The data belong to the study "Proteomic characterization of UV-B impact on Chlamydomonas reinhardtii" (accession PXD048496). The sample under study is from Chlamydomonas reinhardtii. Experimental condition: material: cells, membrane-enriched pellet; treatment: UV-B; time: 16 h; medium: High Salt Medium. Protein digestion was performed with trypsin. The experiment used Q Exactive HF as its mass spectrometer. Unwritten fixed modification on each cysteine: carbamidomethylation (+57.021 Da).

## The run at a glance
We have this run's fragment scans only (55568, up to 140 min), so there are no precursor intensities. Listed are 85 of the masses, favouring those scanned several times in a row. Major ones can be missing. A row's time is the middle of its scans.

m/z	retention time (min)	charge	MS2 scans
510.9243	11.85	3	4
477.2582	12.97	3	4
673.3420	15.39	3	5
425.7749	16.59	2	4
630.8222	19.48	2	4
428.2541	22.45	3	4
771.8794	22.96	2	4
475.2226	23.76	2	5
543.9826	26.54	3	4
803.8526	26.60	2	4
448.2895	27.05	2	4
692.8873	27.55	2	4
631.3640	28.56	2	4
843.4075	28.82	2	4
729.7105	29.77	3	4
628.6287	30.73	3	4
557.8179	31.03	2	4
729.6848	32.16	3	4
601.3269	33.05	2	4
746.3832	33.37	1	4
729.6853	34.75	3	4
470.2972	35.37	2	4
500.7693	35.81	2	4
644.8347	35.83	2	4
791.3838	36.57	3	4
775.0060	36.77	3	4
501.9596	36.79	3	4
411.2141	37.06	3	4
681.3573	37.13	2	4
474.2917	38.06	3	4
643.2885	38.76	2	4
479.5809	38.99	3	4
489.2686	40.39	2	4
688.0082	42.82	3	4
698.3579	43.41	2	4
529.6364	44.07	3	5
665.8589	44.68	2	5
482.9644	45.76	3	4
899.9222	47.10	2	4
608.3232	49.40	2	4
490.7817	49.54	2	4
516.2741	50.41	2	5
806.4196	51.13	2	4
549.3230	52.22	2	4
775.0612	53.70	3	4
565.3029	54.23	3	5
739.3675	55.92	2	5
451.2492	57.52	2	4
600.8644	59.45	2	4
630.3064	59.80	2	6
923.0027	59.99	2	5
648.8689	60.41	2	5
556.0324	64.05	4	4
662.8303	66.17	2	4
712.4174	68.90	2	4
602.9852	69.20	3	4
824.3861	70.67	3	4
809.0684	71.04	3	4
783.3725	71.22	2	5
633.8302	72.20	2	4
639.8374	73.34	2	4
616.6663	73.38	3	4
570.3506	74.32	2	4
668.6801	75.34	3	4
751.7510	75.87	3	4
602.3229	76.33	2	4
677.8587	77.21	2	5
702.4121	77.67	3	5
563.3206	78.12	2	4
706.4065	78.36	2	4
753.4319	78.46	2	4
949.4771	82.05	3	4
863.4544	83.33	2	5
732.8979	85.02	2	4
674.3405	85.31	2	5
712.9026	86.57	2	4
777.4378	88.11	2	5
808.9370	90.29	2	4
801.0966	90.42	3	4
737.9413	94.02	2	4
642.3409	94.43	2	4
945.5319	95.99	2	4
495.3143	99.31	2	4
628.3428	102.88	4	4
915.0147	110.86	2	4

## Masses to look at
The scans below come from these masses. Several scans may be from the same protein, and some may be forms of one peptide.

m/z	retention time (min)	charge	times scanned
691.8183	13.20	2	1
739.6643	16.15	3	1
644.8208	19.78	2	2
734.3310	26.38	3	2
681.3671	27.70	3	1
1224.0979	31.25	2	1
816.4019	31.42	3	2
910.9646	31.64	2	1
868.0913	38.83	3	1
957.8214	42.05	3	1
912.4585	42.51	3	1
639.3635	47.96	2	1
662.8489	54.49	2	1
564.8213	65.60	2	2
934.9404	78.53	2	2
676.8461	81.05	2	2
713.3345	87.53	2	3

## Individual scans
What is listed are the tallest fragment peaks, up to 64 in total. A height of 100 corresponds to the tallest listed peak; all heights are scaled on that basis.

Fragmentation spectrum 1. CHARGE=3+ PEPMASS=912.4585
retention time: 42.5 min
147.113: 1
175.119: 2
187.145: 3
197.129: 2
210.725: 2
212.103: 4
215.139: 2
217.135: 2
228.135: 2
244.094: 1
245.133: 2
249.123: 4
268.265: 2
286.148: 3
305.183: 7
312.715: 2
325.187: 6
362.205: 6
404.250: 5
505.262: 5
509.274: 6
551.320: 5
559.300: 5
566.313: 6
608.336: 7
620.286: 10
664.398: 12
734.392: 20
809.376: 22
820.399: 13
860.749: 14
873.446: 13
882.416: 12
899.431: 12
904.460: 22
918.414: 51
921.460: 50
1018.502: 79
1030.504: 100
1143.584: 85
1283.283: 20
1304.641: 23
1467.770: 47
Ions assigned: 147.113 is y1 +K, 305.183 is y3 +AS, 505.262 is y5 +EA, 620.286 is y6 +D, 820.399 is y8 +TV, 921.460 is y9 +T, 1018.502 is y10 +P, 1304.641 is y13 +GQT, 215.139 is b2 +LT, 899.431 is y17-NH3++, 197.129 is b2-H2O, 904.460 is b9-NH3, 187.145 is a2
Rank 1: LTADQALAHPWVQGQTPTTVDEAASK (90%)
Protein: Protein kinase domain-containing protein (CHLRE_10g457700v5, A0A2K3DBM5)

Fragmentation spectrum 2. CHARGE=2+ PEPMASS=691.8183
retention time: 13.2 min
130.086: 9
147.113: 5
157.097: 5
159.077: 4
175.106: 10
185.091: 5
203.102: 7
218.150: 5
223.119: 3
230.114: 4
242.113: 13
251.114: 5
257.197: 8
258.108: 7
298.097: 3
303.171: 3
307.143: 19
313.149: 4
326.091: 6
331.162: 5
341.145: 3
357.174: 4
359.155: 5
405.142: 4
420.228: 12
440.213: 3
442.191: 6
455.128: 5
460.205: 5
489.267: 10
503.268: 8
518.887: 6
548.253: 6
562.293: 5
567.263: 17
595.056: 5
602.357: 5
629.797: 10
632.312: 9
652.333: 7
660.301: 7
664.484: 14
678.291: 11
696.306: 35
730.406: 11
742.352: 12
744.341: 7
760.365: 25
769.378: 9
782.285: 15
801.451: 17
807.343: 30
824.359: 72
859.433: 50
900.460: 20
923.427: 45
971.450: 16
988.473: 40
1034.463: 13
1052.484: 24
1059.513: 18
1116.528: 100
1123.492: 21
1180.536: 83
Ions assigned: 147.113 is y1 +K, 307.143 is y2 +C, 420.228 is y3 +I, 567.263 is y4 +M(+15.99), 696.306 is y5 +E, 824.359 is y6 +Q, 923.427 is y7 +V, 1052.484 is y8 +E, 1180.536 is y10 +GA, 203.102 is b2 +TT, 331.162 is b4 +GA, 460.205 is b5 +E, 130.086 is y1-NH3, 503.268 is y4-CH4SO, 632.312 is y5-CH4SO, 678.291 is y5-H2O, 760.365 is y6-CH4SO, 807.343 is y6-NH3, 859.433 is y7-CH4SO, 988.473 is y8-CH4SO, 1034.463 is y8-H2O, 1059.513 is y9-CH4SO, 1116.528 is y10-CH4SO, 185.091 is b2-H2O, 242.113 is b3-H2O, 313.149 is b4-H2O, 442.191 is b5-H2O, 175.106 is a2, 159.077 is int(TG), 230.114 is int(TGA), 258.108 is int(QE), 357.174 is int(EVQ), 359.155 is int(TGAE), 405.142 is int(QEM(+15.99))
Rank 1: TTGAEVQEM(+15.99)ICK (99%)
Protein: Small ribosomal subunit protein uS15 N-terminal domain-containing protein (CHLRE_07g331900v5, A8IGY1)

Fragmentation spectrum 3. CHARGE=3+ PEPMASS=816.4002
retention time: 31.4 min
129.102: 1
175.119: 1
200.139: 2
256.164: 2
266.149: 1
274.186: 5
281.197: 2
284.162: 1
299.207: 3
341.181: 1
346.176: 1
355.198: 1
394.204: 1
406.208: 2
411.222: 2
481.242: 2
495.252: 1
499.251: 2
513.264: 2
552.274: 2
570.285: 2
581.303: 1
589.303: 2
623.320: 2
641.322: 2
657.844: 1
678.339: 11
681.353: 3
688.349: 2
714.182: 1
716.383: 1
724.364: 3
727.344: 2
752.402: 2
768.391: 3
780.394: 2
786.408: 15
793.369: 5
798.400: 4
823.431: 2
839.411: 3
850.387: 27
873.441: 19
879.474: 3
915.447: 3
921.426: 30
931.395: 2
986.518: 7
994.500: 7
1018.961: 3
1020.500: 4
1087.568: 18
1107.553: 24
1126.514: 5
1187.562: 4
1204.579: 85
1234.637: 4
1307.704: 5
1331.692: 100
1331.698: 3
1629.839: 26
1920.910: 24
Ions assigned: 175.119 is y1 +R, 274.186 is y2 +V, 678.339 is y6, 793.369 is y7 +D, 850.387 is y8 +G, 921.426 is y9 +A, 1020.500 is y10 +V, 1204.579 is y12 +PS, 499.251 is b6, 570.285 is b7 +A, 641.322 is b8 +A, 1187.562 is y12-NH3, 481.242 is b6-H2O, 552.274 is b7-H2O, 623.320 is b8-H2O, 724.364 is b9-H2O, 266.149 is int(VPS-H2O), 284.162 is int(VPS), 341.181 is int(AAPT), 355.198 is int(PSVA), 513.264 is int(PTAAAT)
Rank 1: SAAPTAAATSVSEVPSVAGDSTTDVR (90%)
Protein: Uncharacterized protein (CHLRE_03g196900v5, A8IWT7)

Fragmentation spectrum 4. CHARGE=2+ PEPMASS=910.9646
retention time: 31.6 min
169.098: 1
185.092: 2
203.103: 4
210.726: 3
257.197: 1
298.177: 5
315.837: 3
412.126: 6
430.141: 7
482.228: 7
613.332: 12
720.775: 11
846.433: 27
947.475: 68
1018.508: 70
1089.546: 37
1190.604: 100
Ions assigned: 846.433 is y7, 947.475 is y8 +T, 1018.508 is y9 +A, 1089.546 is y10 +A, 1190.604 is y11 +T, 203.103 is b2 +TT, 613.332 is y5-NH3, 185.092 is b2-H2O, 298.177 is b3-H2O
Rank 1: TTLDSLTAATSENQQLK (90%)
Protein: Uncharacterized protein (CHLRE_03g196900v5, A8IWT7)

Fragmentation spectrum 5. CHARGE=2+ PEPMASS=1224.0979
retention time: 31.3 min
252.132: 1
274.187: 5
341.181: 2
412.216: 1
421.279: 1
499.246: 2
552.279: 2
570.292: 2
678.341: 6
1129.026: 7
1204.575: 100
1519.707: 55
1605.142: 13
Same neutral mass as scan 3, in a different charge state and at about the same time. The peaks in common include scan 3's b6, b7, y2, y6 and y12.
Ions assigned: 274.187 is y2 +VR, 678.341 is y6, 1204.575 is y12, 1519.707 is y15 +SEV, 499.246 is b6, 570.292 is b7 +A, 552.279 is b7-H2O, 341.181 is int(AAPT), 412.216 is int(PTAAA)
Rank 1: SAAPTAAATSVSEVPSVAGDSTTDVR (60%)
Protein: Uncharacterized protein (CHLRE_03g196900v5, A8IWT7), if the peptide is right

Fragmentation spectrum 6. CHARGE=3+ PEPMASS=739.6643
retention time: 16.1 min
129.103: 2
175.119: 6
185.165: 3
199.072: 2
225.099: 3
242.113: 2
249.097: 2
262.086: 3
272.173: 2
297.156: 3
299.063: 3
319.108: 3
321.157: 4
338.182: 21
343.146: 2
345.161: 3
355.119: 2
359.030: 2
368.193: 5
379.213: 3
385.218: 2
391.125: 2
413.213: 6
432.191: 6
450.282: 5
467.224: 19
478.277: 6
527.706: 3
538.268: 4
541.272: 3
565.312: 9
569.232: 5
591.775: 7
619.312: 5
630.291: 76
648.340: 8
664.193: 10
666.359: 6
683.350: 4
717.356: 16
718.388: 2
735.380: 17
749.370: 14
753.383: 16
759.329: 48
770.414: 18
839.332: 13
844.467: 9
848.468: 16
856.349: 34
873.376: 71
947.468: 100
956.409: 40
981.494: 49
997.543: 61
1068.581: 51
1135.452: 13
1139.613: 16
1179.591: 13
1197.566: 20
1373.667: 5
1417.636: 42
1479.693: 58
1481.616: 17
Ions assigned: 175.119 is y1 +R, 338.182 is y2 +Y, 467.224 is y3 +E, 630.291 is y4 +Y, 759.329 is y5 +E, 873.376 is y6 +N, 1135.452 is y8 +DM(+15.99), 478.277 is b4, 565.312 is b5 +S, 666.359 is b6 +T, 753.383 is b7 +S, 981.494 is b9 +LD, 1197.566 is b11 +TD, 321.157 is y2-NH3, 856.349 is y6-NH3, 956.409 is y7-CH4SO, 648.340 is b6-H2O, 735.380 is b7-H2O, 368.193 is b7-H2O++, 848.468 is b8-H2O, 185.165 is a2, 450.282 is a4, 225.099 is int(HS), 262.086 is int(M(+15.99)N), 391.125 is int(M(+15.99)NE)
Rank 1: VLQHSTSLDTDM(+15.99)NEYEYR (99%)
Protein: Uncharacterized protein (CHLRE_02g085950v5, A0A2K3E0W8)

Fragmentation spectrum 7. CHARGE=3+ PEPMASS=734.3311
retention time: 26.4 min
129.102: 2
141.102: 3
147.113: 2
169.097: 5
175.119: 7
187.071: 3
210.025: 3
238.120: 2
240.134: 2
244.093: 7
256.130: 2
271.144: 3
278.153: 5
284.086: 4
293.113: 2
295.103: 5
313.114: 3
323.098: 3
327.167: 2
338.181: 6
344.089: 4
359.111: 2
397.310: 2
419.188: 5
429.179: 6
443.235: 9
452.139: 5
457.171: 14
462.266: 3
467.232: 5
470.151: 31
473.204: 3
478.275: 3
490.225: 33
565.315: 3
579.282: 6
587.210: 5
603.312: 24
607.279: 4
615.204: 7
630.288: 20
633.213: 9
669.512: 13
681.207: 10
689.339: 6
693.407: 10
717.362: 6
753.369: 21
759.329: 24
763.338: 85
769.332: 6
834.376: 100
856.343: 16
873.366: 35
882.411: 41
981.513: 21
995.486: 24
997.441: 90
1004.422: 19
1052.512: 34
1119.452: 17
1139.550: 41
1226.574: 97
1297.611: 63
Compared with scan 6, the neutral mass is about 16.00 Da lighter. Recurring here: scan 6's b5, b9, y1, y2, y3, y4, y5 and y6. Shifted by that mass: scan 6's y8 to 1119.452.
Ions assigned: 175.119 is y1 +R, 338.181 is y2 +Y, 467.232 is y3 +E, 630.288 is y4 +Y, 759.329 is y5 +E, 873.366 is y6 +N, 1004.422 is y7 +M, 1119.452 is y8 +D, 478.275 is b4, 565.315 is b5 +S, 981.513 is b9, 856.343 is y6-NH3
Rank 1: VLQHSTSLDTDMNEYEYR (99%)
Protein: Uncharacterized protein (CHLRE_02g085950v5, A0A2K3E0W8)

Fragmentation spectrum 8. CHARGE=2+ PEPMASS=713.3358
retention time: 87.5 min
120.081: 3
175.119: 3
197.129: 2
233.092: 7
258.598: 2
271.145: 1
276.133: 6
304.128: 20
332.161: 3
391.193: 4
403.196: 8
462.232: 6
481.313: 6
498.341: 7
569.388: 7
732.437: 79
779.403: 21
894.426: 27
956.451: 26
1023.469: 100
Ions assigned: 175.119 is y1 +R, 391.193 is y3 +TD, 462.232 is y4 +A, 779.403 is y7 +AFV, 894.426 is y8 +D, 1023.469 is y9 +E, 233.092 is b2 +(+27.99)-FG, 304.128 is b3 +A, 403.196 is b4 +V, 276.133 is a3, 120.081 is imm F
Rank 1: (+27.99)-FGAVEDAFVATDR (85%)
Protein: RRM domain-containing protein (CHLRE_09g392350v5, A0A2K3DDE6)

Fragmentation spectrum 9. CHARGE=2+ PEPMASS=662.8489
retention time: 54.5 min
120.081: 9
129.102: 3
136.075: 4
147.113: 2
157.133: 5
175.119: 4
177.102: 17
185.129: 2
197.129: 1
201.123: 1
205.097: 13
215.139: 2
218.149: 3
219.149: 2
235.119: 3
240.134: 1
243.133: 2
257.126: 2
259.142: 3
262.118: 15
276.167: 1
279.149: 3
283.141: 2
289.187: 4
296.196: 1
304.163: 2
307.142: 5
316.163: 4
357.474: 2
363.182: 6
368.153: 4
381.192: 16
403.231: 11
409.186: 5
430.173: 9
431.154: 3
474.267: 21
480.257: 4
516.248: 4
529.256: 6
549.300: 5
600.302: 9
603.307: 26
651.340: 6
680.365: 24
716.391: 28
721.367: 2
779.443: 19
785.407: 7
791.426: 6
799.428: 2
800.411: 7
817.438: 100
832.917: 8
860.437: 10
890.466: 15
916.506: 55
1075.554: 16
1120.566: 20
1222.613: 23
Ions assigned: 147.113 is y1 +K, 218.149 is y2 +A, 289.187 is y3 +A, 403.231 is y4 +N, 474.267 is y5 +A, 603.307 is y6 +E, 716.391 is y7 +L, 817.438 is y8 +T, 916.506 is y9 +V, 205.097 is b2 +GF, 262.118 is b3 +G, 409.186 is b4 +F, 129.102 is y1-H2O, 201.123 is y2-NH3, 799.428 is y8-H2O, 800.411 is y8-NH3, 177.102 is a2, 381.192 is a4, 197.129 is int(TL-H2O), 215.139 is int(TL), 243.133 is int(LE), 257.126 is int(ANA), 304.163 is int(GFV), 120.081 is imm F
Rank 1: GFGFVTLEANAAK (99%)
Protein: RRM domain-containing protein (CHLRE_09g392350v5, A0A2K3DDE6)

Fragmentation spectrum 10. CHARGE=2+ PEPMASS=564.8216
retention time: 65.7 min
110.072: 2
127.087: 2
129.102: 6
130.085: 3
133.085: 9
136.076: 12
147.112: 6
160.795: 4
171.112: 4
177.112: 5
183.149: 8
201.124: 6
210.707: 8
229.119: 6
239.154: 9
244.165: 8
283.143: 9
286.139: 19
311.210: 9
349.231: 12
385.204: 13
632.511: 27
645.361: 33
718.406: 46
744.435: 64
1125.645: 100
Ions assigned: 645.361 is y6, 744.435 is y7 +V, 229.119 is b2 +(+27.99)-SL, 286.139 is b3 +G, 385.204 is b4 +V, 201.124 is a2
Rank 1: (+27.99)-SLGVVSAALQR (40%)
Protein: Band 7 domain-containing protein (CHLRE_19g750847v5, A0A2K3CNF3), if the peptide is right

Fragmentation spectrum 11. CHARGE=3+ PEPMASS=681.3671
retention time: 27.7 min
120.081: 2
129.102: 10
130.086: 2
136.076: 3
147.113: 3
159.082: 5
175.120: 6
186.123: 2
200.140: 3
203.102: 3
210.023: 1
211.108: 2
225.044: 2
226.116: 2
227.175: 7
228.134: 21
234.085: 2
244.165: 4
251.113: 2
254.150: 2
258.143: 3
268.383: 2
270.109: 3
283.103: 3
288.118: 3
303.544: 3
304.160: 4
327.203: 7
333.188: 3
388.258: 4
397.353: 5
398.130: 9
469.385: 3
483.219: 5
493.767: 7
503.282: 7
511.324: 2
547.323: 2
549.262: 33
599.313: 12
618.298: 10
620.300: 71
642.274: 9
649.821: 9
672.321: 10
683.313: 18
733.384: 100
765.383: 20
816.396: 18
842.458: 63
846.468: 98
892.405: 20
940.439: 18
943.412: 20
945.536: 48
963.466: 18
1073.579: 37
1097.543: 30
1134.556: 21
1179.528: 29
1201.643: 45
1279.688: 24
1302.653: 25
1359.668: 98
Ions assigned: 175.120 is y1 +R, 333.188 is y3 +AS, 549.262 is y5 +SE, 620.300 is y6 +A, 733.384 is y7 +L, 846.468 is y8 +I, 945.536 is y9 +V, 1201.643 is y11 +QQ, 228.134 is b2 +IN, 327.203 is b3 +V, 211.108 is b2-NH3, 200.140 is a2, 227.175 is int(IL), 270.109 is int(ASE-H2O), 288.118 is int(ASE)
Rank 1: INVAEADKQQVILASEASR (99%)
Protein: Band 7 domain-containing protein (CHLRE_19g750847v5, A0A2K3CNF3)

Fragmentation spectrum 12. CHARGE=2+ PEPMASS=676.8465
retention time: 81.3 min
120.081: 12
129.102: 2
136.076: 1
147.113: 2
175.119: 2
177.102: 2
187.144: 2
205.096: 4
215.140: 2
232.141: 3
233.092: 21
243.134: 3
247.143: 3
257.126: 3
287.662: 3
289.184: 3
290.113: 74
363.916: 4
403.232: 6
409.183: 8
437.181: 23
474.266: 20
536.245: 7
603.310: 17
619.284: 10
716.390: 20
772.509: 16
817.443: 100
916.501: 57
Compared with scan 9, the neutral mass is about 28.00 Da heavier. Recurring here: that scan's y1, y3, y4, y5, y6, y7, y8 and y9. Shifted by that mass: that scan's b2 to 233.092, b3 to 290.113, b4 to 437.181.
Ions assigned: 147.113 is y1 +K, 289.184 is y3 +AA, 403.232 is y4 +N, 474.266 is y5 +A, 603.310 is y6 +E, 716.390 is y7 +L, 817.443 is y8 +T, 916.501 is y9 +V, 233.092 is b2 +(+27.99)-GF, 290.113 is b3 +G, 437.181 is b4 +F, 536.245 is b5 +V, 129.102 is y1-H2O, 619.284 is b6-H2O, 205.096 is a2, 409.183 is a4, 187.144 is int(TL-CO), 215.140 is int(TL), 243.134 is int(LE), 247.143 is int(FV), 257.126 is int(ANA), 120.081 is imm F
Rank 1: (+27.99)-GFGFVTLEANAAK (90%)
Protein: RRM domain-containing protein (CHLRE_09g392350v5, A0A2K3DDE6)

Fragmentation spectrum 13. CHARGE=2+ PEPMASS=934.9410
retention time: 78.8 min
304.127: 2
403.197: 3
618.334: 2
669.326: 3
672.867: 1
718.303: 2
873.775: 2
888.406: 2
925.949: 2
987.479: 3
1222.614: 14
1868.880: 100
Ions assigned: 618.334 is y5, 1222.614 is y11, 669.326 is y12++ +D, 304.127 is b3 +(+27.99)-FGA, 403.197 is b4 +V, 718.303 is b7 +EDA, 888.406 is y8-NH3, 987.479 is y9-NH3, 1868.880 is precursor
Rank 1: (+27.99)-FGAVEDAFVATDRETGR (35%)
Protein: RRM domain-containing protein (CHLRE_09g392350v5, A0A2K3DDE6), if the peptide is right

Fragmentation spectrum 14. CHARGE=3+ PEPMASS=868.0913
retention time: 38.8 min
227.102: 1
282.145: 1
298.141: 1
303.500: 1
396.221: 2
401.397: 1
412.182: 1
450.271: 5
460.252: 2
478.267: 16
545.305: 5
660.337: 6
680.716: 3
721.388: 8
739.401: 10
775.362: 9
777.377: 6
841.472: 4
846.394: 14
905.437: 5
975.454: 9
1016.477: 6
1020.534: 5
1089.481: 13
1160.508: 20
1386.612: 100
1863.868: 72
Ions assigned: 545.305 is y5, 660.337 is y6 +D, 775.362 is y7 +D, 846.394 is y8 +A, 975.454 is y9 +E, 1089.481 is y10 +N, 1160.508 is y11 +A, 1386.612 is y13 +PE, 1863.868 is y18, 739.401 is b8, 1020.534 is b11 +PPS, 721.388 is b8-H2O, 227.102 is int(PE), 282.145 is int(PPS), 298.141 is int(PEA), 412.182 is int(PEAN), 478.267 is int(PPSPV)
Rank 1: VTIEGPAAPPSPVPEANEADDEAVAR (90%)
Protein: Uncharacterized protein (CHLRE_03g196900v5, A8IWT7)

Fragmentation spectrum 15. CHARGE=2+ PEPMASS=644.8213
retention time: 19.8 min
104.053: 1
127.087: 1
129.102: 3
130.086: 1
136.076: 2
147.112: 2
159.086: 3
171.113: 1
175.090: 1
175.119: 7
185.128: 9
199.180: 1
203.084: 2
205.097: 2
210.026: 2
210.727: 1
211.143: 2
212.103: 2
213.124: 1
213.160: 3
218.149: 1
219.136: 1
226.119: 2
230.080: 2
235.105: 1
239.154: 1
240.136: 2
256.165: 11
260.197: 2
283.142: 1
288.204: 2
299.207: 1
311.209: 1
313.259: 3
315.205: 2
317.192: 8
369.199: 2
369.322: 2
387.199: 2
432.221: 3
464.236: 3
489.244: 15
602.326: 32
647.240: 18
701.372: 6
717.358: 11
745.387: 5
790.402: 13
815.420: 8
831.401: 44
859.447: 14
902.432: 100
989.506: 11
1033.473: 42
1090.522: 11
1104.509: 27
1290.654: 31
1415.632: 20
Ions assigned: 175.119 is y1 +R, 317.192 is y3 +AA, 432.221 is y4 +D, 489.244 is y5 +G, 602.326 is y6 +I, 717.358 is y7 +D, 831.401 is y8 +N, 902.432 is y9 +A, 1033.473 is y10 +M, 1104.509 is y11 +A, 185.128 is b2 +LA, 256.165 is b3 +A, 387.199 is b4 +M, 369.199 is b4-H2O, 171.113 is int(IG), 175.090 is int(AM-CO), 203.084 is int(AM), 104.053 is imm M
Rank 1: LAAMANDIGDAAR (99%)
Protein: Uncharacterized protein (CHLRE_08g380201v5, A0A2K3DHZ1)

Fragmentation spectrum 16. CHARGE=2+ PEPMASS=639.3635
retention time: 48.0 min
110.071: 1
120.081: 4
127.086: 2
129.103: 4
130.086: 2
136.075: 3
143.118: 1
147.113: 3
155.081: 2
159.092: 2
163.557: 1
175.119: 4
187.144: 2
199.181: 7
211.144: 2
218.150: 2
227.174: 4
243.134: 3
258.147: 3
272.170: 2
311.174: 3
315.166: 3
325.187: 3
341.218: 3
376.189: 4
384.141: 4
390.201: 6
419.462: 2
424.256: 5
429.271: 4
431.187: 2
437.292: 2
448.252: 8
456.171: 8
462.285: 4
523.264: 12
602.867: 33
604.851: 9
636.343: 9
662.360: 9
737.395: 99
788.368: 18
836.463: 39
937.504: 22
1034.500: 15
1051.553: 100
Ions assigned: 175.119 is y1 +R, 376.189 is y3 +NS, 523.264 is y4 +F, 636.343 is y5 +I, 737.395 is y6 +T, 836.463 is y7 +V, 937.504 is y8 +T, 1051.553 is y9 +N, 227.174 is b2 +IL, 341.218 is b3 +N, 424.256 is b4-H2O, 199.181 is a2, 315.166 is int(NTV), 120.081 is imm F
Rank 1: ILNTVTIFNSR (99%)
Protein: PsbP C-terminal domain-containing protein (CHLRE_16g678851v5, A0A2K3CV74)

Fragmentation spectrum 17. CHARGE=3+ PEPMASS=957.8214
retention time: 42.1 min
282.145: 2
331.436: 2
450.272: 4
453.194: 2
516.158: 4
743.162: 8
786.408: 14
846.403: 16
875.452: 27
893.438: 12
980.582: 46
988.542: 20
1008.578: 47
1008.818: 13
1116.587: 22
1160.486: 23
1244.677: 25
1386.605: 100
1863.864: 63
Relative to scan 14, the neutral mass is about 269.19 Da heavier. Shared peaks include that scan's y8, y13 and y18. Shifted by that mass: that scan's b8 to 1008.578 (b10 here).
Ions assigned: 846.403 is y8, 1386.605 is y13, 1863.864 is y18, 1008.578 is b10, 282.145 is int(PPS)
Rank 1: LRVTIEGPAAPPSPVPEANEADDEAVAR (60%)
Protein: Uncharacterized protein (CHLRE_03g196900v5, A8IWT7), if the peptide is right

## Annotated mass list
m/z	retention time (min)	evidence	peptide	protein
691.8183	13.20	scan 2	TTGAEVQEM(+15.99)ICK	Small ribosomal subunit protein uS15 N-terminal domain-containing protein (A8IGY1)
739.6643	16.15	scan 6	VLQHSTSLDTDM(+15.99)NEYEYR	Uncharacterized protein (A0A2K3E0W8)
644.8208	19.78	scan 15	LAAMANDIGDAAR	Uncharacterized protein (A0A2K3DHZ1)
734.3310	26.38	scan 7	VLQHSTSLDTDMNEYEYR	Uncharacterized protein (A0A2K3E0W8)
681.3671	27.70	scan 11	INVAEADKQQVILASEASR	Band 7 domain-containing protein (A0A2K3CNF3)
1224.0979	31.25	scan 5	SAAPTAAATSVSEVPSVAGDSTTDVR (uncertain)	Uncharacterized protein (A8IWT7), if the peptide is right
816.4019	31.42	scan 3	SAAPTAAATSVSEVPSVAGDSTTDVR	Uncharacterized protein (A8IWT7)
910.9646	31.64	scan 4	TTLDSLTAATSENQQLK	Uncharacterized protein (A8IWT7)
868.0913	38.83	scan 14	VTIEGPAAPPSPVPEANEADDEAVAR	Uncharacterized protein (A8IWT7)
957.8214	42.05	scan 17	LRVTIEGPAAPPSPVPEANEADDEAVAR (uncertain)	Uncharacterized protein (A8IWT7), if the peptide is right
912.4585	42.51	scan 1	LTADQALAHPWVQGQTPTTVDEAASK	Protein kinase domain-containing protein (A0A2K3DBM5)
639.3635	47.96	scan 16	ILNTVTIFNSR	PsbP C-terminal domain-containing protein (A0A2K3CV74)
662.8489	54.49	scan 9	GFGFVTLEANAAK	RRM domain-containing protein (A0A2K3DDE6)
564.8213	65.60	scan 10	(+27.99)-SLGVVSAALQR (only a guess)	Band 7 domain-containing protein (A0A2K3CNF3), if the peptide is right
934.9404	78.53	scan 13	(+27.99)-FGAVEDAFVATDRETGR (only a guess)	RRM domain-containing protein (A0A2K3DDE6), if the peptide is right
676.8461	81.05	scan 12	(+27.99)-GFGFVTLEANAAK	RRM domain-containing protein (A0A2K3DDE6)
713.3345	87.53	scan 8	(+27.99)-FGAVEDAFVATDR	RRM domain-containing protein (A0A2K3DDE6)

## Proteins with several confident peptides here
- Scans 3, 4 and 14: 3 peptides of Uncharacterized protein (CHLRE_03g196900v5, A8IWT7). These scans cover residues 123-174 and 177-193 of its 257 residues. Scans 5 and 17 may belong here too.
- Scans 8, 9 and 12: 2 peptides of RRM domain-containing protein (CHLRE_09g392350v5, A0A2K3DDE6). These scans cover residues 26-38 and 45-57 of its 170 residues. Scan 13 may belong here too.